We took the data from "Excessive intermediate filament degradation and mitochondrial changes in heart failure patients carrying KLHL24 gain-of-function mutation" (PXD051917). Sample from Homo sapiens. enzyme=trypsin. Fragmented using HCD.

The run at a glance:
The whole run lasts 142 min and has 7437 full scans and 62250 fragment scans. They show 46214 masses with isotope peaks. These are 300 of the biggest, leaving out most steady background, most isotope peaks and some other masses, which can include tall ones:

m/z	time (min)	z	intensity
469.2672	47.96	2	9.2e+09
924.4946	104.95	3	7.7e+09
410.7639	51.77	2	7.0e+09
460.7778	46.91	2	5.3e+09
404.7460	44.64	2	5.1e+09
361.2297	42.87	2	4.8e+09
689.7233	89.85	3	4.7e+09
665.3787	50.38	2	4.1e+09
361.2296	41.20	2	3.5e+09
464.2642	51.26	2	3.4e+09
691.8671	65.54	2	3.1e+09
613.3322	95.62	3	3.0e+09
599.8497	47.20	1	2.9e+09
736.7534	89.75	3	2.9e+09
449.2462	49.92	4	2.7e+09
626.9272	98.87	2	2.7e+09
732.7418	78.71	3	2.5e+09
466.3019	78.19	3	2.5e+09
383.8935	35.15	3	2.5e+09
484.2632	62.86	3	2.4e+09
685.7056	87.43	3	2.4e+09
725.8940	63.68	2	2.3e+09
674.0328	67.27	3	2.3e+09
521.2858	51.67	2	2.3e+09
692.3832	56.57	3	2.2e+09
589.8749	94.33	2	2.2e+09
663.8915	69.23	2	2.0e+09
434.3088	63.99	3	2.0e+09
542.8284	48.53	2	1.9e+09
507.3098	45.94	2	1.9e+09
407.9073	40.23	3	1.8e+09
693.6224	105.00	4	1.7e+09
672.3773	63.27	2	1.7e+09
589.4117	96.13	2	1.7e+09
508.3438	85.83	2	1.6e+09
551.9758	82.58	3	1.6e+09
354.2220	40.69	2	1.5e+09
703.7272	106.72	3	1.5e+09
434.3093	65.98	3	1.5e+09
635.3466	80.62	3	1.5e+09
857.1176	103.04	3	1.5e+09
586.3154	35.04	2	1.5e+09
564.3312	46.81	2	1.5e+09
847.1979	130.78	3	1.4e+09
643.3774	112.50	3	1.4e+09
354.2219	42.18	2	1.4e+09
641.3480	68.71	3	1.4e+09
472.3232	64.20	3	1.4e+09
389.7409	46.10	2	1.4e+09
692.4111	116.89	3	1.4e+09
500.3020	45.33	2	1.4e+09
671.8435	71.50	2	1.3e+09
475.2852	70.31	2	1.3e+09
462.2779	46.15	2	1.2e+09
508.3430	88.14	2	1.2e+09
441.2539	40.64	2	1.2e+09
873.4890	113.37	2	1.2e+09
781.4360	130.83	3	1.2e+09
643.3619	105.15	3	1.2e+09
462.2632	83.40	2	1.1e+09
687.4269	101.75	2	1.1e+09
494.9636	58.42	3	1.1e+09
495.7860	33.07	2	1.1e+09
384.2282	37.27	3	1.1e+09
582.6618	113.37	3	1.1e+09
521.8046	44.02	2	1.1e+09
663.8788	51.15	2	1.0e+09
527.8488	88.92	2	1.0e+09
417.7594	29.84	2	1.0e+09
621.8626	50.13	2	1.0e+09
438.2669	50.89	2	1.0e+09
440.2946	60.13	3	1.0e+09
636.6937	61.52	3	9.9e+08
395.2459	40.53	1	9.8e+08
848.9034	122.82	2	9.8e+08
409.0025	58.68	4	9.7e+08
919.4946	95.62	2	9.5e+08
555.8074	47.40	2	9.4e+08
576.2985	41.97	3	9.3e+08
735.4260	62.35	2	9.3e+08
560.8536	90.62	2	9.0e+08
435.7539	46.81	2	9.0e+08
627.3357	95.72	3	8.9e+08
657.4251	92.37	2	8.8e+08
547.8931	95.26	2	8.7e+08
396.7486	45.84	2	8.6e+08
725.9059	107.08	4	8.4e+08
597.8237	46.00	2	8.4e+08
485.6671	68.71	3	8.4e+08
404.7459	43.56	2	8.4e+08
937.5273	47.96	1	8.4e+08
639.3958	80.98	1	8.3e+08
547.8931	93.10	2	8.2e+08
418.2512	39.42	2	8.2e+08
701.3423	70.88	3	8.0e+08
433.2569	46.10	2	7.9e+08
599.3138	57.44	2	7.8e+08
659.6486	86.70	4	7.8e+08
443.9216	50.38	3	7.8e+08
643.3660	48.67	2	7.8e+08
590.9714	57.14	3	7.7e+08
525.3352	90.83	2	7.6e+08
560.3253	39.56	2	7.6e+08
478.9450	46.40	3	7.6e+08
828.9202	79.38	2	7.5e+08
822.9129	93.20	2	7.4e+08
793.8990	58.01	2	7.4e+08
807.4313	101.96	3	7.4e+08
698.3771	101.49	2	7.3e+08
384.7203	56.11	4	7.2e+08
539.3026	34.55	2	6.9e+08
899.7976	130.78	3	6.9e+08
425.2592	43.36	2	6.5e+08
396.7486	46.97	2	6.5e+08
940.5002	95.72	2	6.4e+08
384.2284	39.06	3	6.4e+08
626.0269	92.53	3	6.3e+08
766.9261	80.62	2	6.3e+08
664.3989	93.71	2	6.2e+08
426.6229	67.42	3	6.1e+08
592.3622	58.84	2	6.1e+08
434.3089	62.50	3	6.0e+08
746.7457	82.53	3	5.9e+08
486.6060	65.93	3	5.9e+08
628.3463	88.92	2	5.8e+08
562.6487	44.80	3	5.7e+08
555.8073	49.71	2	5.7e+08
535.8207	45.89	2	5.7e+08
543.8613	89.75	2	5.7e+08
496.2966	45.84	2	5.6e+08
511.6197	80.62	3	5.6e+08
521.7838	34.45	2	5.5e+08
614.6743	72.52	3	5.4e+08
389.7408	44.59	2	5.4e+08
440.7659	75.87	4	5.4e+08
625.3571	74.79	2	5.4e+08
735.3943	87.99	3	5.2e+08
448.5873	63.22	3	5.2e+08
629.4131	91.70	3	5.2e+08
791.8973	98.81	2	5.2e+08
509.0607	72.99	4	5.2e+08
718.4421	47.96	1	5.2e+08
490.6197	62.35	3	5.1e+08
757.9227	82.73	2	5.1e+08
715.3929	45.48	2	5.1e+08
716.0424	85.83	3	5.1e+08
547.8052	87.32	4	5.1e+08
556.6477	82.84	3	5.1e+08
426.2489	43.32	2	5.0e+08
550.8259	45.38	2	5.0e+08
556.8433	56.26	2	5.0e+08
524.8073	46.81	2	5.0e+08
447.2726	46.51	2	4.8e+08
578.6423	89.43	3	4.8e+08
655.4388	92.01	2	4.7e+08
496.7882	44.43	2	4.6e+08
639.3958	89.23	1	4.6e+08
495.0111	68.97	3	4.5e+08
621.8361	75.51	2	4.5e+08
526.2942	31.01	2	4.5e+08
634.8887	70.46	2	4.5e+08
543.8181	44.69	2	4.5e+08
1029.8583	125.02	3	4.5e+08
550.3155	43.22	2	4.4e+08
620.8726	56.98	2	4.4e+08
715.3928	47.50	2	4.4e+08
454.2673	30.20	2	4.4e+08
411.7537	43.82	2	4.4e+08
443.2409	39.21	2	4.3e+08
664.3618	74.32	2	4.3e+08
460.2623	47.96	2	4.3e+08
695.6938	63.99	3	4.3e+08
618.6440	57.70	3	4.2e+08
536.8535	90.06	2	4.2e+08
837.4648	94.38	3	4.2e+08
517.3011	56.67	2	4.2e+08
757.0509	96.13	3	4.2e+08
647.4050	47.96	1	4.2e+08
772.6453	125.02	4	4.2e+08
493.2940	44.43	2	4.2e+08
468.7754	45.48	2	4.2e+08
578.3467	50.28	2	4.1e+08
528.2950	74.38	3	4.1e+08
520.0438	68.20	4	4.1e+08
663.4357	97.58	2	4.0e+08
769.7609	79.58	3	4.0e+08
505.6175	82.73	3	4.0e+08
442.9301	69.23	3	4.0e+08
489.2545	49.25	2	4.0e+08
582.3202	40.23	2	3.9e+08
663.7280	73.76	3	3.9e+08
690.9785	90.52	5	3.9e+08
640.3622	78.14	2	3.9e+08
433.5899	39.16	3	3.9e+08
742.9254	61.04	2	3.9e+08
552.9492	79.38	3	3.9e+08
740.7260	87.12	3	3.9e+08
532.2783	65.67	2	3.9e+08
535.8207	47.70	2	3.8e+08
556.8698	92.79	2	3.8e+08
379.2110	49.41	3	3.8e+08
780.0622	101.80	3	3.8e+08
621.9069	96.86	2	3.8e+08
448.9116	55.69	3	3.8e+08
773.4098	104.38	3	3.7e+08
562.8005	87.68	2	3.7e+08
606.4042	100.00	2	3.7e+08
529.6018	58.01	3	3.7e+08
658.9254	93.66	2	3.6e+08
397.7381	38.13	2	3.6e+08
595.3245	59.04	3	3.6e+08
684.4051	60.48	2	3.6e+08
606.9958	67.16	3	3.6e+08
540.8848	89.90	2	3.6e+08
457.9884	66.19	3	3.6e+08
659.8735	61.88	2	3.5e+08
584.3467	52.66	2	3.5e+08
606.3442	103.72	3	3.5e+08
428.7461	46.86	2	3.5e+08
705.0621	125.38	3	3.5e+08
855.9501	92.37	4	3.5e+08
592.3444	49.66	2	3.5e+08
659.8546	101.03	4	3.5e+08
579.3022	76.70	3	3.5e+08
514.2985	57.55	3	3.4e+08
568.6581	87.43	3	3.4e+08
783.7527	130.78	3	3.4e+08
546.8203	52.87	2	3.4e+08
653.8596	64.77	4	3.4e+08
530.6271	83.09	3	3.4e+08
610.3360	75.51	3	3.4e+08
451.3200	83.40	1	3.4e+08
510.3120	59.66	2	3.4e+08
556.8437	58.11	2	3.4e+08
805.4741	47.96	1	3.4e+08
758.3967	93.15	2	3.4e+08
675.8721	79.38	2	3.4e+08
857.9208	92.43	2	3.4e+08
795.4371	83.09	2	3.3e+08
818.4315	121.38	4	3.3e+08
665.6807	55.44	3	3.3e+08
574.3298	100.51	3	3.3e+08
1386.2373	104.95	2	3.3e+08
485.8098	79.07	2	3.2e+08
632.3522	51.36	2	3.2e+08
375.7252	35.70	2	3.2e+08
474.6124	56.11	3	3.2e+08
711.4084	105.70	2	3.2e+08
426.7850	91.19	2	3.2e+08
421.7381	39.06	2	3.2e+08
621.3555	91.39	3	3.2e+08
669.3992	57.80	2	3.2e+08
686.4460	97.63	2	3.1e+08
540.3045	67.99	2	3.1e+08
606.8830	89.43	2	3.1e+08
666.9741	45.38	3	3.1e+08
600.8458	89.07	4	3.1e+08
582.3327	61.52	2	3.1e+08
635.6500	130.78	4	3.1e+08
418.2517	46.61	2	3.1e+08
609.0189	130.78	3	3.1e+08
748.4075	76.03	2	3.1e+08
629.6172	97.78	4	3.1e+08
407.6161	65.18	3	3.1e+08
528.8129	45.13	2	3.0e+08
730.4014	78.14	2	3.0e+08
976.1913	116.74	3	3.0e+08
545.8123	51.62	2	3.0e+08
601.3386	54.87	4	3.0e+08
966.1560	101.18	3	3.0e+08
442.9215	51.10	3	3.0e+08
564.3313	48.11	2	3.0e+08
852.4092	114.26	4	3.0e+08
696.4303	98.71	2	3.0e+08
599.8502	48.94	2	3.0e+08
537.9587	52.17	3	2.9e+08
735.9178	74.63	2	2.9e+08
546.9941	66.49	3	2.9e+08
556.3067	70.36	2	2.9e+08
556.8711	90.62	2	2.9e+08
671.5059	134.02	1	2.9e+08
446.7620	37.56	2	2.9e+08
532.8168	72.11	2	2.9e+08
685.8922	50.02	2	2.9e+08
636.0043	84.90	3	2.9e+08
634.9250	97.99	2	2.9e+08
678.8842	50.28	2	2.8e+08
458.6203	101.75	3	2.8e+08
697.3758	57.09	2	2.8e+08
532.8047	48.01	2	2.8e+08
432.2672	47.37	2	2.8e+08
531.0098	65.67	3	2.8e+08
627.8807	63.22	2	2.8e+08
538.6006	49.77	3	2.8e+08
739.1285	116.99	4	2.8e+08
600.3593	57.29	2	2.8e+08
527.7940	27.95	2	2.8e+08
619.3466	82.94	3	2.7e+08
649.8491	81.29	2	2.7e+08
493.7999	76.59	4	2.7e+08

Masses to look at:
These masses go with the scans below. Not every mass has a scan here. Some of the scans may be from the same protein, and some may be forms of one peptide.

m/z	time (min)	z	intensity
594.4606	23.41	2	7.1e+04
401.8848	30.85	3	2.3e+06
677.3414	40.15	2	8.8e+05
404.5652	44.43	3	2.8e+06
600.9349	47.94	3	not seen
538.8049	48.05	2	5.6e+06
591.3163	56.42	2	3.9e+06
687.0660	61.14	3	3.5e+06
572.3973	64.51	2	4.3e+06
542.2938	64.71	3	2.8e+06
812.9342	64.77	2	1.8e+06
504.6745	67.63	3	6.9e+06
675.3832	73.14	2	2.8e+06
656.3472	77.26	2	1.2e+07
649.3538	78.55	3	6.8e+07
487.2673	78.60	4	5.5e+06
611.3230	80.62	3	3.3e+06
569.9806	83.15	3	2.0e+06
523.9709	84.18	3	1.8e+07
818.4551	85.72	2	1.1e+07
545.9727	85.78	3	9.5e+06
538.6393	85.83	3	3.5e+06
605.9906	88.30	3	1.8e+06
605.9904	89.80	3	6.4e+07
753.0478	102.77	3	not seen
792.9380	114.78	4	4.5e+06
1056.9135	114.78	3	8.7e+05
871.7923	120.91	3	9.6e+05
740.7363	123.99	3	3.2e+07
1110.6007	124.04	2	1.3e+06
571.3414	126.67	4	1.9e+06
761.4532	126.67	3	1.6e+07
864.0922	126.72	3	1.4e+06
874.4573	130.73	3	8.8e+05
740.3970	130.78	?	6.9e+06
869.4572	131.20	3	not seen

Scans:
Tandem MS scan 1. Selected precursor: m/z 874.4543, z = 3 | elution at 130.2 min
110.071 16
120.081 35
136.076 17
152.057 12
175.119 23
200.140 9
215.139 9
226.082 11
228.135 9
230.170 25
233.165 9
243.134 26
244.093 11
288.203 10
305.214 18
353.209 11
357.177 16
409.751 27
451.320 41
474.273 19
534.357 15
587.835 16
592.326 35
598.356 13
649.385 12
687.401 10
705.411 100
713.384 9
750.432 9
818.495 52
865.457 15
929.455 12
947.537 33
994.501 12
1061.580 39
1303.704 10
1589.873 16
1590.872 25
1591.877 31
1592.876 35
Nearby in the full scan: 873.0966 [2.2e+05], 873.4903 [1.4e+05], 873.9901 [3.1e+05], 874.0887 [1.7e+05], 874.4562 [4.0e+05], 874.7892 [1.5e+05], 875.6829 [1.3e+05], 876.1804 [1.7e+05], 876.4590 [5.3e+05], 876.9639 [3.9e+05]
ID: [TMTpro]-GETILENIEFLEDTDM[Oxidation]K[TMTpro] - 99%
Source protein: Vascular cell adhesion protein 1 (VCAM1, P19320)
Ions assigned: 705.411 b4, 818.495 b5, 451.320 y1, 1061.580 b7, 592.326 b3, 120.081 immonium F, 947.537 b6, 243.134 LE internal, 305.214 whole tag, 357.177 LEN internal, 534.357 y2-CH4SO, 865.457 y5-CH4SO, 598.356 y2, 994.501 y6-CH4SO, 929.455 y5, 649.385 y3-CH4SO, 226.082 EN-H2O internal, 244.093 EN internal, 1303.704 b9, 687.401 b4-H2O, 228.135 NI internal, 200.140 NI-CO internal, 713.384 y3, 215.139 TI internal, 750.432 y4-CH4SO

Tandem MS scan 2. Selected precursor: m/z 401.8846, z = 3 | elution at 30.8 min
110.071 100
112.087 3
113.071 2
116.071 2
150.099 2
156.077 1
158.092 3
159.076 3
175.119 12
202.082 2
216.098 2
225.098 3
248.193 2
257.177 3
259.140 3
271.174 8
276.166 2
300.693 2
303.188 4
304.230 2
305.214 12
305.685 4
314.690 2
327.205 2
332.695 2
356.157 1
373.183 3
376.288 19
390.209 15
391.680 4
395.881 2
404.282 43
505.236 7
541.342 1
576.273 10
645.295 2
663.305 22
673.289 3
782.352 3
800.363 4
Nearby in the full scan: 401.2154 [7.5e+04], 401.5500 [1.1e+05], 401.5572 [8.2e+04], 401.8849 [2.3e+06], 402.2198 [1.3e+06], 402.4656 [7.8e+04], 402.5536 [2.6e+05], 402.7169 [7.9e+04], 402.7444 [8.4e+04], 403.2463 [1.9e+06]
ID: [TMTpro]-VHSADNTR - 99%
Source protein: Pleckstrin homology domain-containing family A member 3 (PLEKHA3, Q9HB20)
Ions assigned: 110.071 immonium H, 404.282 b1, 663.305 y6, 376.288 a1, 390.209 y3, 175.119 y1, 305.214 whole tag, 576.273 y5, 271.174 b2²⁺, 505.236 y4, 800.363 y7, 391.680 y7-H2O²⁺, 305.685 b3-H2O²⁺, 112.087 immonium R-NH3, 158.092 y1-NH3, 259.140 y2-NH3, 225.098 HS internal, 373.183 y3-NH3, 159.076 SA internal, 782.352 y7-H2O, 645.295 y6-H2O, 395.881 p-H2O³⁺, 276.166 y2, 314.690 b3²⁺, 216.098 NT internal, 541.342 b2

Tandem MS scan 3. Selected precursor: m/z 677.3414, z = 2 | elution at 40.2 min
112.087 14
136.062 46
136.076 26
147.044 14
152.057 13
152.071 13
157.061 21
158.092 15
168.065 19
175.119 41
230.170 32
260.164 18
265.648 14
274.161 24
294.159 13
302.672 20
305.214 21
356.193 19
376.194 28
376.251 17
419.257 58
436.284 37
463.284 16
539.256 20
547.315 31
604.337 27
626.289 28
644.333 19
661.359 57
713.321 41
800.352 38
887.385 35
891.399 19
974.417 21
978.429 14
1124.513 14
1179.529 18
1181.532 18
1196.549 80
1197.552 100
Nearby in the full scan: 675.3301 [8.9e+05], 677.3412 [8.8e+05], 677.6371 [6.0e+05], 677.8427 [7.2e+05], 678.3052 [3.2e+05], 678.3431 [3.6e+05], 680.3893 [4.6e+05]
ID: [TMTpro]-ASPSC[Carbamidomethyl]SSPTR - 90%
Source protein: NOP protein chaperone 1 (NOPCHAP1, Q8N5I9)
Ions assigned: 175.119 y1, 305.214 whole tag, 356.193 y3-NH3, 891.399 y8, 376.251 b1, 463.284 b2, 158.092 y1-NH3, 978.429 y9, 112.087 immonium R-NH3

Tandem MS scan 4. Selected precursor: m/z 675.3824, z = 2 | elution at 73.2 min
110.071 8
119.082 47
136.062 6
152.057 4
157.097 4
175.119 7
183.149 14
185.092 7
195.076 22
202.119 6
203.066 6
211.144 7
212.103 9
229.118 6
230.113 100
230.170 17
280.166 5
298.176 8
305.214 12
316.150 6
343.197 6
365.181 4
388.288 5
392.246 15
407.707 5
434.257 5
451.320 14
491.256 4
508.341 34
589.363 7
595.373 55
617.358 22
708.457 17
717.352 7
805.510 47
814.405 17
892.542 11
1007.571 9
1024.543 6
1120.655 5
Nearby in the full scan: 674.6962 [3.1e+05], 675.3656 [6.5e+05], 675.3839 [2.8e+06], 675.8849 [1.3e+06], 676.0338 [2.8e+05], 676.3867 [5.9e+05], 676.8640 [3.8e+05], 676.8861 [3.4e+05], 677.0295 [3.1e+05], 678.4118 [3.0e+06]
ID: TQIDSPLSGK[TMTpro] - 99%
Source protein: Vascular cell adhesion protein 1 (VCAM1, P19320)
Ions assigned: 230.113 b2, 595.373 y3, 805.510 y5, 508.341 y2, 708.457 y4, 183.149 PL-CO internal, 451.320 y1, 305.214 whole tag, 892.542 y6, 1007.571 y7, 212.103 b2-H2O, 298.176 SPL internal, 211.144 PL internal, 185.092 SP internal, 229.118 ID internal, 343.197 b3, 202.119 a2, 203.066 DS internal, 316.150 IDS internal, 280.166 SPL-H2O internal, 1120.655 y8, 157.097 SP-CO internal

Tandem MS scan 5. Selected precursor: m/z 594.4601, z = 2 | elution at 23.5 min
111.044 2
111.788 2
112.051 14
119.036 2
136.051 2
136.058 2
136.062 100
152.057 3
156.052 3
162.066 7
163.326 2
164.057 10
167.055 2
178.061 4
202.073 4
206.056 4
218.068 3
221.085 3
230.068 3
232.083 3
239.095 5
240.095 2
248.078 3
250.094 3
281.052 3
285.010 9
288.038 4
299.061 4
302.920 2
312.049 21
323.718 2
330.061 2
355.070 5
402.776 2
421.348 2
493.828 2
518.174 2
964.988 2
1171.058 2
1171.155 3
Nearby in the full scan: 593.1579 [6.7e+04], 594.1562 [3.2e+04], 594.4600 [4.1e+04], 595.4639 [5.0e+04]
ID: unknown

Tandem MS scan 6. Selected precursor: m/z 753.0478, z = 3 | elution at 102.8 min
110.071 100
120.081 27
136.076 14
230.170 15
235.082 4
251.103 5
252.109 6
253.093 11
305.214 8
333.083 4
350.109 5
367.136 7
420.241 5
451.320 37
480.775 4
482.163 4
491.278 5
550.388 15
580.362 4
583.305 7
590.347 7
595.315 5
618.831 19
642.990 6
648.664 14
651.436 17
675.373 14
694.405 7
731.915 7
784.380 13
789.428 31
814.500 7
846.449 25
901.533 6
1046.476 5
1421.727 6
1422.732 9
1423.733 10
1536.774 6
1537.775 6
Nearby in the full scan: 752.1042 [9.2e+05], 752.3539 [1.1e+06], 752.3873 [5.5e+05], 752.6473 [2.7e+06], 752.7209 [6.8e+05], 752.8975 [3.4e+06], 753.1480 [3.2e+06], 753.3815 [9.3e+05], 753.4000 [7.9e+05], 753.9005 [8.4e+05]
ID: [TMTpro]-DYSNFDQEFLNEK[TMTpro] - 99%
Source protein: Protein kinase C delta type (PRKCD, Q05655)
Ions assigned: 451.320 y1, 120.081 immonium F, 136.076 immonium Y, 784.380 b4, 305.214 whole tag, 694.405 y3, 583.305 b2, 1046.476 b6, 420.241 b1, 580.362 y2
Further peaks fit a co-eluting peptide: [TMTpro]-GEVVRDFEIIDNHDYSYTVK[TMTpro] [z=4] - 491.278 b2, 550.388 y2, 590.347 b3, 651.436 y3, 814.500 y4, 901.533 y5

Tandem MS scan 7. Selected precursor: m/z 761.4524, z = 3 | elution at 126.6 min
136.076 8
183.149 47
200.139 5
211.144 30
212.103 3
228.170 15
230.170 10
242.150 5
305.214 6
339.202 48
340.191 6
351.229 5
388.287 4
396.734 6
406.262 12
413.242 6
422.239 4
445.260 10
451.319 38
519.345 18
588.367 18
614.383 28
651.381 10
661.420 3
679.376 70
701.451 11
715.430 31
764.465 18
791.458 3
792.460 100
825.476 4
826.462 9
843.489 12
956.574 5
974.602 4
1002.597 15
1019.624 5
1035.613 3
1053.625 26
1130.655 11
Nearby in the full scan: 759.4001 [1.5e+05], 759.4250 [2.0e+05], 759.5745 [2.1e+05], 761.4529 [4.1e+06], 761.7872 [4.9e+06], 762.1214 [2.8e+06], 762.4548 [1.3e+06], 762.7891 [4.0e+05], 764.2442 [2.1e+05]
ID: [TMTpro]-TLC[Carbamidomethyl]LPLQVPLQTYK[TMTpro] - 99%
Source protein: Popeye domain-containing protein 2 (POPDC2, Q9HBU9)
Ions assigned: 792.460 b4, 679.376 b3, 339.202 PLQ internal, 183.149 LP-CO internal, 451.319 y1, 715.430 y3, 211.144 LP internal, 614.383 y2, 1053.625 y6, 764.465 a4, 519.345 b2, 1002.597 b6, 843.489 y4, 406.262 b1, 1130.655 b7, 651.381 a3, 826.462 y4-NH3, 136.076 immonium Y, 305.214 whole tag, 413.242 y4-H2O²⁺, 956.574 y5, 242.150 LQ internal, 825.476 y4-H2O, 974.602 a6, 1035.613 y6-H2O

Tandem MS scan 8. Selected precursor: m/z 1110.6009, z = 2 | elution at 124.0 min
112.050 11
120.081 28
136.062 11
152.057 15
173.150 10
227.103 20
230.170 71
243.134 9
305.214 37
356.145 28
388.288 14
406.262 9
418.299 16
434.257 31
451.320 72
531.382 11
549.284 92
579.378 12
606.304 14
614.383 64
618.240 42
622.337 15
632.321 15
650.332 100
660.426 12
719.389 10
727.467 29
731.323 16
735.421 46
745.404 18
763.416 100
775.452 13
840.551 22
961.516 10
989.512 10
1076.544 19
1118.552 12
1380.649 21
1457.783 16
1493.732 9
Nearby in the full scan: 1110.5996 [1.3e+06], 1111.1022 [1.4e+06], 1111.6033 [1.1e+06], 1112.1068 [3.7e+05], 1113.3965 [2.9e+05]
ID: [TMTpro]-EDTLPEEFDLLYK[TMTpro] - 99%
Source protein: Popeye domain-containing protein 2 (POPDC2, Q9HBU9)
Ions assigned: 650.332 b3, 763.416 b4, 549.284 b2, 451.320 y1, 614.383 y2, 735.421 a4, 618.240 PEEFD internal, 305.214 whole tag, 434.257 b1, 727.467 y3, 120.081 immonium F, 356.145 PEE internal, 840.551 y4, 1380.649 b9, 227.103 PE internal, 745.404 b4-H2O, 731.323 PEEFDL internal, 1457.783 y9, 632.321 b3-H2O, 622.337 a3, 1118.552 b7, 961.516 a6, 989.512 b6, 406.262 a1, 1493.732 b10

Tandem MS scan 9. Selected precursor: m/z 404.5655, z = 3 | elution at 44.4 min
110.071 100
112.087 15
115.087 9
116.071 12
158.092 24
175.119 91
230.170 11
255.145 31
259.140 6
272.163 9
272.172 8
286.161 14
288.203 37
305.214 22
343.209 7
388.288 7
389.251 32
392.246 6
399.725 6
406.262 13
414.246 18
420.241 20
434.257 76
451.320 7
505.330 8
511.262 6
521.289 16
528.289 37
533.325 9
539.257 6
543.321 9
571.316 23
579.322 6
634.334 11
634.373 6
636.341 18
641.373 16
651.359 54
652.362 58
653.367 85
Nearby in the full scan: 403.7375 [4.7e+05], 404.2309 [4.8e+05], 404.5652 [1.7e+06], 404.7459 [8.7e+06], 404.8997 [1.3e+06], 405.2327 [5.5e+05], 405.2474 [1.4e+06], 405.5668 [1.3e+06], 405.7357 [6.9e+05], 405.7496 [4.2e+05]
ID: [TMTpro]-EHLNAAPR - 99%
Source protein: Origin recognition complex subunit 3 (ORC3, Q9UBD5)
Ions assigned: 110.071 immonium H, 175.119 y1, 434.257 b1, 528.289 y5, 255.145 y2-NH3, 158.092 y1-NH3, 571.316 b2, 305.214 whole tag, 414.246 y4, 641.373 y6, 112.087 immonium R-NH3, 286.161 b2²⁺, 406.262 a1, 543.321 a2, 272.172 y2, 343.209 y3, 511.262 y5-NH3, 399.725 b4²⁺

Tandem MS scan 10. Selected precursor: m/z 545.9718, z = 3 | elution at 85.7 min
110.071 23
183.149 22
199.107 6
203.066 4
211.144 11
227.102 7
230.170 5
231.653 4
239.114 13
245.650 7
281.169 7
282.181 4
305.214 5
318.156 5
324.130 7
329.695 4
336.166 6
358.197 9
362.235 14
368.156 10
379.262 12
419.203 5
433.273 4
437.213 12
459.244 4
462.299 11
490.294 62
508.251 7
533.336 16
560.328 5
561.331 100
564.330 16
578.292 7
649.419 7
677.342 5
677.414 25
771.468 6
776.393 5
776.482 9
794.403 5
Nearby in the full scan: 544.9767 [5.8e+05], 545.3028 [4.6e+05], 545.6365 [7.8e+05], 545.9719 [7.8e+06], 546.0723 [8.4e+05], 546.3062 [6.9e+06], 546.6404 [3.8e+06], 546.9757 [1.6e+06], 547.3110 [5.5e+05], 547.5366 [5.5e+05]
ID: [TMTpro]-GQAPLAPTHTPEL - 99%
Source protein: Popeye domain-containing protein 2 (POPDC2, Q9HBU9)
Ions assigned: 561.331 b3, 490.294 b2, 110.071 immonium H, 183.149 PL-CO internal, 533.336 a3, 362.235 b1, 239.114 TH internal, 437.213 PTHT internal, 462.299 a2, 211.144 PL internal, 358.197 y3, 578.292 y5-H2O, 227.102 PE internal, 771.468 b5, 199.107 PT internal, 336.166 PTH internal, 318.156 PTH-H2O internal, 794.403 y7, 776.393 y7-H2O, 305.214 whole tag, 282.181 APL internal, 459.244 y4

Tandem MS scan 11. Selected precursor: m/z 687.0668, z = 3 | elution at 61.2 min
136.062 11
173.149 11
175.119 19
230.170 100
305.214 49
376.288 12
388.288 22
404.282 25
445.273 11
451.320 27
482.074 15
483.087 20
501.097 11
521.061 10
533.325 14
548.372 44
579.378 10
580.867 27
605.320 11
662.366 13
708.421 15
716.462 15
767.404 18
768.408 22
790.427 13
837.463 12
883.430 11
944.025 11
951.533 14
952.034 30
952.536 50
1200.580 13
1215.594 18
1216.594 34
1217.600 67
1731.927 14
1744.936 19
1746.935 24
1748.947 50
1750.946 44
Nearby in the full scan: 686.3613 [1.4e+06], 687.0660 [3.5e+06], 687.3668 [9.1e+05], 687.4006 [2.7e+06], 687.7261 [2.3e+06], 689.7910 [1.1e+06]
ID: [TMTpro]-VEEQK[TMTpro]EEQK[TMTpro] - 90%
Source protein: Cell division cycle and apoptosis regulator protein 1 (CCAR1, Q8IX12)
Ions assigned: 305.214 whole tag, 451.320 y1, 404.282 b1, 708.421 y3, 533.325 b2, 662.366 b3, 790.427 b4, 837.463 y4, 376.288 a1, 579.378 y2

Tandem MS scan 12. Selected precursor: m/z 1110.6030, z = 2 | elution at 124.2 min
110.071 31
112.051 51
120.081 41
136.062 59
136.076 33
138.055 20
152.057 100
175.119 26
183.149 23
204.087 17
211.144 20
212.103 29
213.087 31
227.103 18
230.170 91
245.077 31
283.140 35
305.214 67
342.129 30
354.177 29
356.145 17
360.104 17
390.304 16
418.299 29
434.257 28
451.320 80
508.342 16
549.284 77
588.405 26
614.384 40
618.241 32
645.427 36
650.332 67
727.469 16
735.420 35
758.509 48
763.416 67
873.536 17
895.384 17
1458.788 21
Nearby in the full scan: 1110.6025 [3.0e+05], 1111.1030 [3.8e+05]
The same precursor as scan 8 and at about the same time. Recurring here: that scan's b1, b2, b3, b4, y1, y2 and y3.
ID: [TMTpro]-EDTLPEEFDLLYK[TMTpro] - 99%
Source protein: Popeye domain-containing protein 2 (POPDC2, Q9HBU9)
Ions assigned: 451.320 y1, 549.284 b2, 305.214 whole tag, 650.332 b3, 763.416 b4, 120.081 immonium F, 614.384 y2, 735.420 a4, 136.076 immonium Y, 618.241 PEEFD internal, 434.257 b1, 356.145 PEE internal, 727.469 y3

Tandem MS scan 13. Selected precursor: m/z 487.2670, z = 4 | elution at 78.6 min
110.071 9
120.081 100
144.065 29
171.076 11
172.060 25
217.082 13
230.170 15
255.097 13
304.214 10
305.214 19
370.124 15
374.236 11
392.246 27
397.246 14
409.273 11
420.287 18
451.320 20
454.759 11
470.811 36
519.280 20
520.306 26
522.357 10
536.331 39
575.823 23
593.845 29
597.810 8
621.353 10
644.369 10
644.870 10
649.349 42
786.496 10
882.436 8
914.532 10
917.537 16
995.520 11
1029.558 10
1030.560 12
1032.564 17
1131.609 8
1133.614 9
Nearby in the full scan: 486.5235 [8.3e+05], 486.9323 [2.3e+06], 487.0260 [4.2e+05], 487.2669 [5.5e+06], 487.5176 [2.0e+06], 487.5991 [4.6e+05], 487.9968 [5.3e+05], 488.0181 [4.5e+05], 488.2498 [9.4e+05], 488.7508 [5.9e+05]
ID: [TMTpro]-SQEFLEDADRK[TMTpro] - 99%
Source protein: Vascular cell adhesion protein 1 (VCAM1, P19320)
Ions assigned: 120.081 immonium F, 649.349 b3, 392.246 b1, 520.306 b2, 575.823 y7²⁺, 519.280 y6²⁺, 451.320 y1, 305.214 whole tag, 397.246 y4²⁺, 454.759 y5²⁺, 304.214 y2²⁺, 621.353 a3, 1133.614 y7-NH3

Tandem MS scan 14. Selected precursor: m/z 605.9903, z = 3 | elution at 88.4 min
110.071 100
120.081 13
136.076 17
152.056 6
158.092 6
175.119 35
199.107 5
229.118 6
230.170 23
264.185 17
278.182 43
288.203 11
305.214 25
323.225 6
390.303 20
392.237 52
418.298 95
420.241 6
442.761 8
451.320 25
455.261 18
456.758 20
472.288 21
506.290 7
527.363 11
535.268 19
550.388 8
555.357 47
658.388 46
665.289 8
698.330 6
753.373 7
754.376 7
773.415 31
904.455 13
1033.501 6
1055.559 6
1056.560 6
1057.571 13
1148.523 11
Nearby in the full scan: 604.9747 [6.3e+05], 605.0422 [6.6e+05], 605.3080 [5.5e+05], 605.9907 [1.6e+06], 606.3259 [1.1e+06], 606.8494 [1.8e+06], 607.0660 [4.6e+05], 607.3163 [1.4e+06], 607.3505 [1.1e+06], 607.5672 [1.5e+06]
ID: [TMTpro]-LHIDEMDSVPTVR - 99%
Source protein: Vascular cell adhesion protein 1 (VCAM1, P19320)
Ions assigned: 110.071 immonium H, 418.298 b1, 392.237 b4²⁺, 555.357 b2, 658.388 y6, 278.182 b2²⁺, 175.119 y1, 773.415 y7, 305.214 whole tag, 472.288 y4, 390.303 a1, 456.758 b5²⁺, 455.261 y4-NH3, 904.455 y8, 527.363 a2, 1148.523 y10, 1033.501 y9, 158.092 y1-NH3, 229.118 ID internal, 199.107 PT internal

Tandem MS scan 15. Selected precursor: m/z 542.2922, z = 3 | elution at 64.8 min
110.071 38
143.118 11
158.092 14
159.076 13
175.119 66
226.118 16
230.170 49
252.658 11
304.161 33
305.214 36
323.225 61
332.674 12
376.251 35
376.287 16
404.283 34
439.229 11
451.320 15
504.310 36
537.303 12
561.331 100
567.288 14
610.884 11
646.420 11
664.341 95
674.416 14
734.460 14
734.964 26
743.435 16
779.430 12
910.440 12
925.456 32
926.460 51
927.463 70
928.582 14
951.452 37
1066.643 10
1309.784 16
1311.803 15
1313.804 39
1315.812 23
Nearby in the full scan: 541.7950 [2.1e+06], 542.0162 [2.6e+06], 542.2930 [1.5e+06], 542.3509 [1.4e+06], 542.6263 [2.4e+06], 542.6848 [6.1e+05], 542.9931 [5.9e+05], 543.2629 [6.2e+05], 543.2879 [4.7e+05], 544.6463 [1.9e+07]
ID: [TMTpro]-AQGISAEPQTYR - 99%
Source protein: cGMP-dependent protein kinase 1 (PRKG1, Q13976)
Ions assigned: 561.331 b3, 664.341 y5, 175.119 y1, 951.452 y8, 305.214 whole tag, 504.310 b2, 376.251 b1, 743.435 b5-H2O, 674.416 b4, 158.092 y1-NH3, 567.288 y4, 332.674 y5²⁺, 646.420 a4, 439.229 y3

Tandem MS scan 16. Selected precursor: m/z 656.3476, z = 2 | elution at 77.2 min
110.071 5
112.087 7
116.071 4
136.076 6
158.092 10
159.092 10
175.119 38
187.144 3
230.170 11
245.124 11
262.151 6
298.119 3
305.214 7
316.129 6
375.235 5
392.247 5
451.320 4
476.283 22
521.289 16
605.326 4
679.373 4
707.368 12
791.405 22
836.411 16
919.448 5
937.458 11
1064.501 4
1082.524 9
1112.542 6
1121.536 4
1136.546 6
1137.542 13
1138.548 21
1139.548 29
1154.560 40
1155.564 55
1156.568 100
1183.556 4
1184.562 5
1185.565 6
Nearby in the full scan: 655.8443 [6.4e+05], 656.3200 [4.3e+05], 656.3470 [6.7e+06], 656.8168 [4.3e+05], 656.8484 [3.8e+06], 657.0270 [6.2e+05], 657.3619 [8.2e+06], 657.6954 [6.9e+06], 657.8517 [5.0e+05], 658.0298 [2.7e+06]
ID: [TMTpro]-SEWETLSR - 99%
Source protein: Cell division cycle and apoptosis regulator protein 1 (CCAR1, Q8IX12)
Ions assigned: 175.119 y1, 476.283 y4, 791.405 y6, 521.289 b2, 836.411 b4, 707.368 b3, 245.124 y2-NH3, 937.458 b5, 158.092 y1-NH3, 159.092 immonium W, 112.087 immonium R-NH3, 305.214 whole tag, 262.151 y2, 919.448 b5-H2O, 375.235 y3, 392.247 b1, 679.373 a3, 605.326 y5

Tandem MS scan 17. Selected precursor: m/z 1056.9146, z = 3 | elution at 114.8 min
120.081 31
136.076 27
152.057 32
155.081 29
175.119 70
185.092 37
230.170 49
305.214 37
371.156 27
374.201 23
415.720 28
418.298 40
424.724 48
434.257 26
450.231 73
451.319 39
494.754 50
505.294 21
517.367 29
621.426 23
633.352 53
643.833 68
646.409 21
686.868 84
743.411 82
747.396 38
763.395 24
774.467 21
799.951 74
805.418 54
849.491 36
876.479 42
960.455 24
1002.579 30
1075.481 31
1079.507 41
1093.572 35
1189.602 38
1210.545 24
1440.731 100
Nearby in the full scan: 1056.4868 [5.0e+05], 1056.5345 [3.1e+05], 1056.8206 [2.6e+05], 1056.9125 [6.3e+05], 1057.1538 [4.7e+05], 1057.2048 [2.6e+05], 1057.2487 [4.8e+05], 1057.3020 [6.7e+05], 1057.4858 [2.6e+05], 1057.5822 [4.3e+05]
ID: [TMTpro]-LVEQLDIEETEQSK[TMTpro]LPQYLER - 90%
Source protein: Small ribosomal subunit protein mS27 (MRPS27, Q92552)
Ions assigned: 175.119 y1, 805.418 y6, 418.298 b1, 305.214 whole tag, 1002.579 b6, 517.367 b2, 136.076 immonium Y, 774.467 b4, 646.409 b3
Further peaks fit a co-eluting peptide: [TMTpro]-EAQNTC[Carbamidomethyl]AMLTTFNEIDM[Oxidation]SNIQEMR [z=3] - 505.294 b2, 633.352 b3, 747.396 b4, 1079.507 b7, 1210.545 b8

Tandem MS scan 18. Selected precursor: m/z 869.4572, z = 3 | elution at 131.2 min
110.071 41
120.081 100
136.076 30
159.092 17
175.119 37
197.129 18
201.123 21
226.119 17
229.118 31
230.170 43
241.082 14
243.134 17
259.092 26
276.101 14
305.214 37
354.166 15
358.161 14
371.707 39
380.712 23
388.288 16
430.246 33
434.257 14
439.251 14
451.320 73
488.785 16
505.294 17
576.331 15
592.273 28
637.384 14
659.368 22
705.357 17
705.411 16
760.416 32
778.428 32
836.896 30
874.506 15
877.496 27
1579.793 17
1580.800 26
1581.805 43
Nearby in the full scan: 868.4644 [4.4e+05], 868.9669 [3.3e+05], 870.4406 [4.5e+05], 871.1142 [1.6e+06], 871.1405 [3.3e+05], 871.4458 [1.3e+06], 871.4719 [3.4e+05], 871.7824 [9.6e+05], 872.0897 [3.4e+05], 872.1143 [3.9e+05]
ID: [TMTpro]-GETILENIEFLEDTDMK[TMTpro] with an M+1 precursor - 45% / [TMTpro]-EEVHK[TMTpro]YVQM[Oxidation]MGGRVYR - 10%
More than one peptide fits the precursor and some of the fragments.
Source protein: Vascular cell adhesion protein 1 (VCAM1, P19320), if the peptide is right
Ions assigned (top candidate): 120.081 immonium F, 451.320 y1, 305.214 whole tag, 705.411 b4

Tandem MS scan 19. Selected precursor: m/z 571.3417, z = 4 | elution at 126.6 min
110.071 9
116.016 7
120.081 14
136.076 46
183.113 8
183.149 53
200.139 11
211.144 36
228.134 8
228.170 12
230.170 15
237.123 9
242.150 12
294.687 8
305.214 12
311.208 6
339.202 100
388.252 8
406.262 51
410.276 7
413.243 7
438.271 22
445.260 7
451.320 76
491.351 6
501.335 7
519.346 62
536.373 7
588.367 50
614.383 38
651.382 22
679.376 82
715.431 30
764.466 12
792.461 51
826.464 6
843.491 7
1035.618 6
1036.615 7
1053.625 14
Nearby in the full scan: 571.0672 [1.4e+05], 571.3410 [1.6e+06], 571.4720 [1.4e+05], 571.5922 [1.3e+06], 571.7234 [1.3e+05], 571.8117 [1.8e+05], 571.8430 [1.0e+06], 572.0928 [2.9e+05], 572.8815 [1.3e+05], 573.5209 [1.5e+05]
The same neutral mass as scan 7, at another charge and at about the same time. Shared peaks include that scan's b2, b3, b4, y1, y2, y3, y4 and y6.
ID: [TMTpro]-TLC[Carbamidomethyl]LPLQVPLQTYK[TMTpro] - 99%
Source protein: Popeye domain-containing protein 2 (POPDC2, Q9HBU9)
Ions assigned: 339.202 PLQ internal, 679.376 b3, 451.320 y1, 519.346 b2, 183.149 LP-CO internal, 792.461 b4, 406.262 b1, 136.076 immonium Y, 614.383 y2, 211.144 LP internal, 715.431 y3, 651.382 a3, 438.271 PLQV internal, 1053.625 y6, 305.214 whole tag, 242.150 LQ internal, 764.466 a4, 200.139 QV-CO internal, 228.134 QV internal, 501.335 b2-H2O, 413.243 y4-H2O²⁺, 1036.615 y6-H2O 13C, 843.491 y4, 1035.618 y6-H2O, 826.464 y4-NH3, 491.351 a2

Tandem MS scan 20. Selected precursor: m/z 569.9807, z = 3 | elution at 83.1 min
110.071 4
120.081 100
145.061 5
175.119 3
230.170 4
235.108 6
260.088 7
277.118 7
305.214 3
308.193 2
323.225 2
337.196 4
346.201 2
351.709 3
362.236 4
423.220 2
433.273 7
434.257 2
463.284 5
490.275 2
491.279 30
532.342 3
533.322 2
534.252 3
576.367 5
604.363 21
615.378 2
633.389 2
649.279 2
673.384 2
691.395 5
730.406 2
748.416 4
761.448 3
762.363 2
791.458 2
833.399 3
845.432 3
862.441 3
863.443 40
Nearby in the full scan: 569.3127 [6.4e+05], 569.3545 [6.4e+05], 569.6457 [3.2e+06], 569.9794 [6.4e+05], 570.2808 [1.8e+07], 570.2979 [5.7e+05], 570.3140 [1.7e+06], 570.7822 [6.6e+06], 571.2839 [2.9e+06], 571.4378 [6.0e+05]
ID: no peptide assigned
Several fragments fit a peptide of similar m/z: [TMTpro]-QVTQLAIDTEER [z=3] - 175.119 y1, 532.342 b2, 534.252 y4, 633.389 b3, 649.279 y5, 761.448 b4, 762.363 y6, 833.399 y7

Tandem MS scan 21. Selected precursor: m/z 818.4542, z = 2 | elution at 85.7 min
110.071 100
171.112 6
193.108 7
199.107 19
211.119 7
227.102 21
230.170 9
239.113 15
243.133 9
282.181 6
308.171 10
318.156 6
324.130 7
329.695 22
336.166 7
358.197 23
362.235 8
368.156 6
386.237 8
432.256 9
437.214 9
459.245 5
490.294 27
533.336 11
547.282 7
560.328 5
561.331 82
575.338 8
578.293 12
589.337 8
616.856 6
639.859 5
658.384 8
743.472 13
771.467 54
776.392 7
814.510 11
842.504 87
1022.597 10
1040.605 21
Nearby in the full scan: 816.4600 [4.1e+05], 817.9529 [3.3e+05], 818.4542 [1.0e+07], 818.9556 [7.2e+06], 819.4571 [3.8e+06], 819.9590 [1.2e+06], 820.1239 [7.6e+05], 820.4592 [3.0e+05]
Same neutral mass as scan 10, at another charge and at about the same time. Recurring here: scan 10's b1, b2, b3, b5, y3 and y4.
ID: [TMTpro]-GQAPLAPTHTPEL - 99%
Source protein: Popeye domain-containing protein 2 (POPDC2, Q9HBU9)
Ions assigned: 110.071 immonium H, 842.504 b6, 561.331 b3, 771.467 b5, 490.294 b2, 358.197 y3, 227.102 PE internal, 1040.605 b8, 199.107 PT internal, 239.113 TH internal, 743.472 a5, 578.293 y5-H2O, 814.510 a6, 533.336 a3, 1022.597 b8-H2O, 437.214 PTHT internal, 243.133 y2-H2O, 362.235 b1, 589.337 b9²⁺, 658.384 b4, 776.392 y7-H2O, 211.119 TH-CO internal, 336.166 PTH internal, 318.156 PTH-H2O internal, 282.181 APL internal, 171.112 PT-CO internal, 639.859 b10²⁺, 459.245 y4

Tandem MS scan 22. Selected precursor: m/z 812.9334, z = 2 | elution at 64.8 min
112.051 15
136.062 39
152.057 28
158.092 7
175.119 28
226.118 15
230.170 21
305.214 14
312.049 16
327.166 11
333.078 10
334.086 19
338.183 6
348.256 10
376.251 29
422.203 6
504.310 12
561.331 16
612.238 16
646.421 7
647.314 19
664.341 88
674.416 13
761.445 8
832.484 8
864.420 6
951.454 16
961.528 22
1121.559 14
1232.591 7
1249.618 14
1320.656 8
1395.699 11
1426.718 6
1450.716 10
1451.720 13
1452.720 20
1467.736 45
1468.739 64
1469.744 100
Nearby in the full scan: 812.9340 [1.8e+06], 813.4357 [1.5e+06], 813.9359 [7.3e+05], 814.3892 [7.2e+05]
Same neutral mass as scan 15, in a different charge state and at about the same time. The peaks in common include scan 15's b1, b2, b3, b4, y1, y5 and y8.
ID: [TMTpro]-AQGISAEPQTYR - 99%
Source protein: cGMP-dependent protein kinase 1 (PRKG1, Q13976)
Ions assigned: 664.341 y5, 376.251 b1, 175.119 y1, 961.528 b7, 647.314 y5-NH3, 951.454 y8, 561.331 b3, 226.118 PQ internal, 1121.559 y10, 1249.618 y11, 305.214 whole tag, 674.416 b4, 504.310 b2, 327.166 PQT internal, 348.256 a1, 761.445 b5, 832.484 b6, 646.421 a4, 158.092 y1-NH3, 1232.591 y11-NH3, 338.183 y2, 422.203 y3-NH3, 864.420 y7

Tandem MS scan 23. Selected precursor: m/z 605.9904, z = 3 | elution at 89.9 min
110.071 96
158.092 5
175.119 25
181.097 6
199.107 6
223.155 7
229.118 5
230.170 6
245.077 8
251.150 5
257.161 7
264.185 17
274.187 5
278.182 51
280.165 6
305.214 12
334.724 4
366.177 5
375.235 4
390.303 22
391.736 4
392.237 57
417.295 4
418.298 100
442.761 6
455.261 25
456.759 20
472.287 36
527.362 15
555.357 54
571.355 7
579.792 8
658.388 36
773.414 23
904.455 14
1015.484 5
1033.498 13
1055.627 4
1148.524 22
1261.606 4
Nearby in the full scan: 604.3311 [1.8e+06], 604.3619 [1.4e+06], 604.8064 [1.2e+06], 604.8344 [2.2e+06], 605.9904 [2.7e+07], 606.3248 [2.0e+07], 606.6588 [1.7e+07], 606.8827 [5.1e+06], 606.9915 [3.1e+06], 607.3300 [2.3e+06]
The same precursor as scan 14. The peaks in common include that scan's b5²⁺, y1, y4, y6, y7, y8, y9 and y10.
ID: [TMTpro]-LHIDEMDSVPTVR - 99%
Source protein: Vascular cell adhesion protein 1 (VCAM1, P19320)
Ions assigned: 418.298 b1, 110.071 immonium H, 392.237 b4²⁺, 555.357 b2, 278.182 b2²⁺, 658.388 y6, 472.287 y4, 455.261 y4-NH3, 175.119 y1, 773.414 y7, 1148.524 y10, 390.303 a1, 456.759 b5²⁺, 527.362 a2, 904.455 y8, 1033.498 y9, 305.214 whole tag, 245.077 DE internal, 579.792 b7²⁺, 571.355 y5, 257.161 y2-NH3, 223.155 HI-CO internal, 181.097 PT-H2O internal, 199.107 PT internal, 251.150 HI internal, 158.092 y1-NH3, 274.187 y2, 366.177 HID internal, 1015.484 y9-H2O, 229.118 ID internal, 1261.606 y11, 375.235 y3, 334.724 b3²⁺

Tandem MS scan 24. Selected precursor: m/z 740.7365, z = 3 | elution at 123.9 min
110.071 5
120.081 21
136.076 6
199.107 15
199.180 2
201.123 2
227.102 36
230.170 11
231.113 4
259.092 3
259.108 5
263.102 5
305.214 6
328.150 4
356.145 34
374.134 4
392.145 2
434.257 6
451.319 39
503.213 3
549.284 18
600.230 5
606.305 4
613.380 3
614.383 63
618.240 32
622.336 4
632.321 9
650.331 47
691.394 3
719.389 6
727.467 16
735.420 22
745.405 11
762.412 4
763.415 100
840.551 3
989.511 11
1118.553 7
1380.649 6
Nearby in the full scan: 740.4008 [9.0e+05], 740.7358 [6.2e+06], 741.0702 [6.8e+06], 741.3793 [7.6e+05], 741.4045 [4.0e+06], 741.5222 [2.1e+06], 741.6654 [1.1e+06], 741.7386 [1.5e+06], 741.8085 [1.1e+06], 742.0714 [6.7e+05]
The same neutral mass as scan 8, at another charge and at about the same time. The peaks in common include that scan's b4, b6, b7, b9, y1, y2, y3 and y4.
ID: [TMTpro]-EDTLPEEFDLLYK[TMTpro] - 99%
Source protein: Popeye domain-containing protein 2 (POPDC2, Q9HBU9)
Ions assigned: 763.415 b4, 614.383 y2, 650.331 b3, 451.319 y1, 227.102 PE internal, 356.145 PEE internal, 618.240 PEEFD internal, 735.420 a4, 120.081 immonium F, 549.284 b2, 727.467 y3, 199.107 PE-CO internal, 745.405 b4-H2O, 989.511 b6, 632.321 b3-H2O, 1118.553 b7, 136.076 immonium Y, 305.214 whole tag, 1380.649 b9, 434.257 b1, 263.102 FD internal, 374.134 EFD-H2O internal, 622.336 a3, 503.213 PEEF internal, 259.092 EE internal, 840.551 y4, 392.145 EFD internal

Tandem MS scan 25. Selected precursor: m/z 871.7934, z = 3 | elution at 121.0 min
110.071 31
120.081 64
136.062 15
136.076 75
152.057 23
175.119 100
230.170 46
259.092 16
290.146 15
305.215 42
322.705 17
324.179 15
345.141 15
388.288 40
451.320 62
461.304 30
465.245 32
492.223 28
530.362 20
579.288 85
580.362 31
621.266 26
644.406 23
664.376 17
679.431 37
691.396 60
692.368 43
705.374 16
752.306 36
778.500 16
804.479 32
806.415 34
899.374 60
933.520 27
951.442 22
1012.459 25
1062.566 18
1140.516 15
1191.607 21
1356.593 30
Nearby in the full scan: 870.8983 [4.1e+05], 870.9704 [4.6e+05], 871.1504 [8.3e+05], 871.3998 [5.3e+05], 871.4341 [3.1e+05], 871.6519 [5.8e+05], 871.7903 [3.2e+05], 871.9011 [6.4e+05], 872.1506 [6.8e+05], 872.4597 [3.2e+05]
ID: [TMTpro]-SLADIEEEYNYGFVVEK[TMTpro] - 99%
Source protein: Multivesicular body subunit 12A (MVB12A, Q96EY5)
Ions assigned: 136.076 immonium Y, 120.081 immonium F, 451.320 y1, 691.396 b4, 305.215 whole tag, 679.431 y3, 804.479 b5, 580.362 y2, 933.520 b6, 1191.607 b8, 1062.566 b7, 778.500 y4

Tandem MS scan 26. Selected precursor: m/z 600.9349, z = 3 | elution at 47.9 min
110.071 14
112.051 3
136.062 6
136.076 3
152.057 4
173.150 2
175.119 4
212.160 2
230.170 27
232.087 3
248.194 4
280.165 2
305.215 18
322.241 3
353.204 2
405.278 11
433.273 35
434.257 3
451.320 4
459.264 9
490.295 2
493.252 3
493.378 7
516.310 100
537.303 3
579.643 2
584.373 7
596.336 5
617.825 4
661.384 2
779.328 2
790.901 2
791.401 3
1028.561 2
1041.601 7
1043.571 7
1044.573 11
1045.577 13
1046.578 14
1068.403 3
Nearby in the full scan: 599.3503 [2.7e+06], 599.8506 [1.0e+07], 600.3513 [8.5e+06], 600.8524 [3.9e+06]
ID: [TMTpro]-QYHC[Carbamidomethyl]ENC[Carbamidomethyl]GIC[Carbamidomethyl]R - 99%
Source protein: RING finger and CHY zinc finger domain-containing protein 1 (RCHY1, Q96PM5)
Ions assigned: 433.273 b1, 305.215 whole tag, 110.071 immonium H, 405.278 a1, 596.336 b2, 175.119 y1, 1068.403 y8, 136.076 immonium Y, 779.328 y6

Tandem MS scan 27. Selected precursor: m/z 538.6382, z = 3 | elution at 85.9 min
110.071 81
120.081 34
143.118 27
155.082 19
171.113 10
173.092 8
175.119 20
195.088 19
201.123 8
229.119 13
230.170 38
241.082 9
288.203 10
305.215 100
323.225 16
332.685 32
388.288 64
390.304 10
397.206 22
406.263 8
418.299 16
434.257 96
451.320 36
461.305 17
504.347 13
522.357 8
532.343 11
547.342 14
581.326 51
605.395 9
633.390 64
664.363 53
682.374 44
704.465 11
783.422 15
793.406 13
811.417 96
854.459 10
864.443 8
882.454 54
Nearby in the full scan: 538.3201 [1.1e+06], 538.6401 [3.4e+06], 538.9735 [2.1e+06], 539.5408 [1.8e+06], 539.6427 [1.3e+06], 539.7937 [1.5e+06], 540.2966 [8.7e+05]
ID: [TMTpro]-EFTEAVE[Dehydrated]AK[TMTpro] - 85%
Source protein: Prohibitin 1 (PHB1, P35232)
Ions assigned: 305.215 whole tag, 434.257 b1, 811.417 b4, 633.390 y3, 882.454 b5, 664.363 b3-H2O, 581.326 b2, 682.374 b3, 451.320 y1, 120.081 immonium F, 143.118 AV-CO internal, 783.422 a4, 504.347 y2-H2O, 793.406 b4-H2O, 854.459 a5, 171.113 AV internal, 522.357 y2, 864.443 b5-H2O, 406.263 a1

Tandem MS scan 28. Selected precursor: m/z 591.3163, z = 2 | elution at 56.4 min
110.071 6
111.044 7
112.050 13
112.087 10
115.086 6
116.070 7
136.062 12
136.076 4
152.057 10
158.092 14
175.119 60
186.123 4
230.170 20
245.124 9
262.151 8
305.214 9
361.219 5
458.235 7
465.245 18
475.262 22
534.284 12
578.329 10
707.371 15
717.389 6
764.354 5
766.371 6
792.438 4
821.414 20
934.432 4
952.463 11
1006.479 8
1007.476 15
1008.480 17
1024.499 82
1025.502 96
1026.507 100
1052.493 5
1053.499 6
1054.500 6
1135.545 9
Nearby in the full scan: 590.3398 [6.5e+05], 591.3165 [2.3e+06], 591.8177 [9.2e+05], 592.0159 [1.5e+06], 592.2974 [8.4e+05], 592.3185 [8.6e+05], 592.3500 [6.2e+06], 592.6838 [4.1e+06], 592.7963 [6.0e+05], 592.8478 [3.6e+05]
ID: [TMTpro]-C[Carbamidomethyl]IENVSR - 99%
Source protein: RING finger and CHY zinc finger domain-containing protein 1 (RCHY1, Q96PM5)
Ions assigned: 175.119 y1, 475.262 y4, 821.414 b4, 465.245 b1, 707.371 b3, 158.092 y1-NH3, 578.329 b2, 112.087 immonium R-NH3, 245.124 y2-NH3, 305.214 whole tag, 262.151 y2, 458.235 y4-NH3, 717.389 y6, 361.219 y3

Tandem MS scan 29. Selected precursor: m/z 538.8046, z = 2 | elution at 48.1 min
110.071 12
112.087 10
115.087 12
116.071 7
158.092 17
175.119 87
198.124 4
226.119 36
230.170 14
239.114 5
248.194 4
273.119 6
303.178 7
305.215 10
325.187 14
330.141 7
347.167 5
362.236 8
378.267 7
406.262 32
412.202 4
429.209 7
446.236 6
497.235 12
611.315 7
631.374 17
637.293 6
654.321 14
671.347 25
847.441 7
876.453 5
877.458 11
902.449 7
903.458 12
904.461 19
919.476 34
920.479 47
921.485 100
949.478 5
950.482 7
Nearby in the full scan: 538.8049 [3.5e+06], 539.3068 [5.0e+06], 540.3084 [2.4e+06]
ID: [TMTpro]-TPQVGDR - 95%
Source protein: Cell division cycle and apoptosis regulator protein 1 (CCAR1, Q8IX12)
Ions assigned: 175.119 y1, 406.262 b1, 671.347 y6, 158.092 y1-NH3, 631.374 b3, 654.321 y6-NH3, 325.187 PQV internal, 497.235 PQVGD internal, 305.215 whole tag, 112.087 immonium R-NH3, 429.209 y4-NH3, 330.141 y3-NH3, 378.267 a1, 273.119 y2-NH3, 446.236 y4, 347.167 y3

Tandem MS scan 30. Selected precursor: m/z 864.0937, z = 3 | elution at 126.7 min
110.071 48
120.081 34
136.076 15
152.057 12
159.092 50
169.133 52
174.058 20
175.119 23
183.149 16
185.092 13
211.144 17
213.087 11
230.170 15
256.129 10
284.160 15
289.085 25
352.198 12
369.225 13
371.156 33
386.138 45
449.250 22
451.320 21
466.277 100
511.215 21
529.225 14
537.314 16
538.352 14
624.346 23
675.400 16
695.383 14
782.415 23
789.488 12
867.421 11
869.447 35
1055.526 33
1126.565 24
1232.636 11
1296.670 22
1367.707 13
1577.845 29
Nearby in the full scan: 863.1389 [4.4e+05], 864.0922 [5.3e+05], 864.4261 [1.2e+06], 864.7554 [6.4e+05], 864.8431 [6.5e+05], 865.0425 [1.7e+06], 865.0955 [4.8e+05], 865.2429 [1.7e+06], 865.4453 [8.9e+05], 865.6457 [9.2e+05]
ID: [Acetyl]-MDPVPGTDSAPLAGLAWSSASAPPPR - 99%
Source protein: Multivesicular body subunit 12A (MVB12A, Q96EY5)
Ions assigned: 466.277 y4, 159.092 immonium W, 386.138 b3, 869.447 y9, 1055.526 y10, 371.156 PGTD internal, 1577.845 y16, 289.085 b2, 1126.565 y11, 782.415 y8, 624.346 y6, 175.119 y1, 449.250 y4-NH3, 1296.670 y13, 174.058 b1, 211.144 PL internal, 183.149 PL-CO internal, 537.314 y5, 695.383 y7, 529.225 PGTDSA internal, 1367.707 y14, 369.225 y3, 185.092 DP-CO internal, 352.198 y3-NH3, 213.087 DP internal, 256.129 PGT internal

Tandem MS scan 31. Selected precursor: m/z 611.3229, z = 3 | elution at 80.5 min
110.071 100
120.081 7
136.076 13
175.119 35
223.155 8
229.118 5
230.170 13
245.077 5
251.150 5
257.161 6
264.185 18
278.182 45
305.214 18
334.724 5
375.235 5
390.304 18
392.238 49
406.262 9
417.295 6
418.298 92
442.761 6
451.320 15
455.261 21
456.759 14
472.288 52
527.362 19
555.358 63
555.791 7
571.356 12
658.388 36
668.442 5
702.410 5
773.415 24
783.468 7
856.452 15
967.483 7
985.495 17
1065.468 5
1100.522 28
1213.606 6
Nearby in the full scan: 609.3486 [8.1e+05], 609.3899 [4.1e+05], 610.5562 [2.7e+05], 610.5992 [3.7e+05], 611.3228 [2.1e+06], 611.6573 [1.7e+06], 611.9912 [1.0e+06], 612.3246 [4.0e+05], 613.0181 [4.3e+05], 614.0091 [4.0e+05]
Compared with scan 23, the neutral mass is about 16.00 Da heavier. Shared peaks include scan 23's b4²⁺, b5²⁺, y1, y3, y4, y5, y6 and y7.
ID: [TMTpro]-LHIDEM[Oxidation]DSVPTVR - 99%
Source protein: Vascular cell adhesion protein 1 (VCAM1, P19320)
Ions assigned: 110.071 immonium H, 418.298 b1, 555.358 b2, 472.288 y4, 392.238 b4²⁺, 278.182 b2²⁺, 658.388 y6, 175.119 y1, 1100.522 y10-CH4SO, 773.415 y7, 455.261 y4-NH3, 527.362 a2, 390.304 a1, 305.214 whole tag, 985.495 y9-CH4SO, 856.452 y8-CH4SO, 456.759 b5²⁺, 571.356 y5, 223.155 HI-CO internal, 783.468 b4, 1213.606 y11-CH4SO, 257.161 y2-NH3, 375.235 y3, 668.442 b3, 229.118 ID internal, 245.077 DE internal, 251.150 HI internal, 334.724 b3²⁺

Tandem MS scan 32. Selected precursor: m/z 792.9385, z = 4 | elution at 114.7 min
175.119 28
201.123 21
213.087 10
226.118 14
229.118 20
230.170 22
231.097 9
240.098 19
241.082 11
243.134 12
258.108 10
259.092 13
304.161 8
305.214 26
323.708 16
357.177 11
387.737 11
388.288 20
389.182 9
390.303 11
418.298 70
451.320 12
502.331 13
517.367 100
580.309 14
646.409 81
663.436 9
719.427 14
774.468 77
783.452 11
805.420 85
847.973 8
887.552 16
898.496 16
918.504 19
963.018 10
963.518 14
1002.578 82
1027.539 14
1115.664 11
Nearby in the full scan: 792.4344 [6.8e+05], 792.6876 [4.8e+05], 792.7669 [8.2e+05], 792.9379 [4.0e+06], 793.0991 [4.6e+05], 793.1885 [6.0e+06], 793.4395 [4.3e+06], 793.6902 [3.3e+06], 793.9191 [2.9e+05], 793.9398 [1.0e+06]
Same neutral mass as scan 17, at another charge and at about the same time. The peaks in common include scan 17's b1, b2, b3, b4, b6, y1 and y6.
ID: [TMTpro]-LVEQLDIEETEQSK[TMTpro]LPQYLER - 99%
Source protein: Small ribosomal subunit protein mS27 (MRPS27, Q92552)
Ions assigned: 517.367 b2, 805.420 y6, 1002.578 b6, 646.409 b3, 774.468 b4, 418.298 b1, 175.119 y1, 305.214 whole tag, 201.123 VE-CO internal, 229.118 VE internal, 240.098 EQ-H2O internal, 918.504 y7, 887.552 b5, 898.496 y12²⁺, 1027.539 y14²⁺, 719.427 y9²⁺, 226.118 PQ internal, 963.518 y13²⁺ 13C, 580.309 y4, 259.092 EE internal, 243.134 IE internal, 390.303 a1, 241.082 EE-H2O internal, 1115.664 b7, 357.177 VEQ internal, 783.452 y10²⁺, 258.108 EQ internal, 963.018 y13²⁺, 213.087 ET-H2O internal, 231.097 ET internal, 389.182 PQY internal, 847.973 y11²⁺, 304.161 y2

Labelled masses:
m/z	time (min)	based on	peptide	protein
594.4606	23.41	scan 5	not assigned	-
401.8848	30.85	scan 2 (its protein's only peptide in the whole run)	[TMTpro]-VHSADNTR	PLEKHA3 (rests on one peptide)
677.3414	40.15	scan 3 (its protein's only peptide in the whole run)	[TMTpro]-ASPSC[Carbamidomethyl]SSPTR	NOPCHAP1 (rests on one peptide)
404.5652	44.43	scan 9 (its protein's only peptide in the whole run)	[TMTpro]-EHLNAAPR	ORC3 (rests on one peptide)
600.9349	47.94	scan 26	[TMTpro]-QYHC[Carbamidomethyl]ENC[Carbamidomethyl]GIC[Carbamidomethyl]R	RCHY1
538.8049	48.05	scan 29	[TMTpro]-TPQVGDR	CCAR1
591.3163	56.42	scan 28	[TMTpro]-C[Carbamidomethyl]IENVSR	RCHY1
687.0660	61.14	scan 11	[TMTpro]-VEEQK[TMTpro]EEQK[TMTpro]	CCAR1
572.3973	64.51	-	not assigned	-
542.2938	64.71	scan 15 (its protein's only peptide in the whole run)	[TMTpro]-AQGISAEPQTYR	PRKG1 (rests on one peptide)
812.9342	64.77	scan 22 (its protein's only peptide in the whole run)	[TMTpro]-AQGISAEPQTYR	PRKG1 (rests on one peptide)
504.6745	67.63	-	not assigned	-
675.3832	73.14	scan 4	TQIDSPLSGK[TMTpro]	VCAM1
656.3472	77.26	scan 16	[TMTpro]-SEWETLSR	CCAR1
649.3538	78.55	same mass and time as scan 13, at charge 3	[TMTpro]-SQEFLEDADRK[TMTpro]	VCAM1
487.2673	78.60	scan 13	[TMTpro]-SQEFLEDADRK[TMTpro]	VCAM1
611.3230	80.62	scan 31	[TMTpro]-LHIDEM[Oxidation]DSVPTVR	VCAM1
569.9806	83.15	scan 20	not assigned	-
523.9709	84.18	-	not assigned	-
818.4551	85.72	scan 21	[TMTpro]-GQAPLAPTHTPEL	POPDC2
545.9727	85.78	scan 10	[TMTpro]-GQAPLAPTHTPEL	POPDC2
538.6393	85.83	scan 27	[TMTpro]-EFTEAVE[Dehydrated]AK[TMTpro]	PHB1
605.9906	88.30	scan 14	[TMTpro]-LHIDEMDSVPTVR	VCAM1
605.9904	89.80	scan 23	[TMTpro]-LHIDEMDSVPTVR	VCAM1
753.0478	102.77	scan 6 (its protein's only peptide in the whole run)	[TMTpro]-DYSNFDQEFLNEK[TMTpro]	PRKCD (rests on one peptide)
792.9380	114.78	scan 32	[TMTpro]-LVEQLDIEETEQSK[TMTpro]LPQYLER	MRPS27
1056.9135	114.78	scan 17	[TMTpro]-LVEQLDIEETEQSK[TMTpro]LPQYLER	MRPS27
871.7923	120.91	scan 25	[TMTpro]-SLADIEEEYNYGFVVEK[TMTpro]	MVB12A
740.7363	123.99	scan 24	[TMTpro]-EDTLPEEFDLLYK[TMTpro]	POPDC2
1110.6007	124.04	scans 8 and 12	[TMTpro]-EDTLPEEFDLLYK[TMTpro]	POPDC2
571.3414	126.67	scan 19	[TMTpro]-TLC[Carbamidomethyl]LPLQVPLQTYK[TMTpro]	POPDC2
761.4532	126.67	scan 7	[TMTpro]-TLC[Carbamidomethyl]LPLQVPLQTYK[TMTpro]	POPDC2
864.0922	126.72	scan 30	[Acetyl]-MDPVPGTDSAPLAGLAWSSASAPPPR	MVB12A
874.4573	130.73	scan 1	[TMTpro]-GETILENIEFLEDTDM[Oxidation]K[TMTpro]	VCAM1
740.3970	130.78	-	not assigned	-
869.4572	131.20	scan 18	[TMTpro]-GETILENIEFLEDTDMK[TMTpro] with an M+1 precursor (only a guess)	VCAM1, if the peptide is right

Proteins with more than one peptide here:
- Scans 1, 4, 13, 14, 23 and 31: 4 peptides of Vascular cell adhesion protein 1 (VCAM1, P19320). These scans cover residues 161-171, 199-211, 349-358 and 443-459 of its 739 residues. Scan 18 may belong here too.
- Scans 7, 8, 10, 12, 19, 21 and 24: 3 peptides of Popeye domain-containing protein 2 (POPDC2, Q9HBU9). These scans cover residues 101-127 and 352-364 of its 364 residues.
- Scans 11, 16 and 29: 3 peptides of Cell division cycle and apoptosis regulator protein 1 (CCAR1, Q8IX12). These scans cover residues 179-185, 584-591 and 672-680 of its 1150 residues.
- Scans 25 and 30: 2 peptides of Multivesicular body subunit 12A (MVB12A, Q96EY5). These scans cover residues 1-26 and 246-262 of its 273 residues.
- Scans 26 and 28: 2 peptides of RING finger and CHY zinc finger domain-containing protein 1 (RCHY1, Q96PM5). These scans cover residues 99-109 and 136-142 of its 261 residues.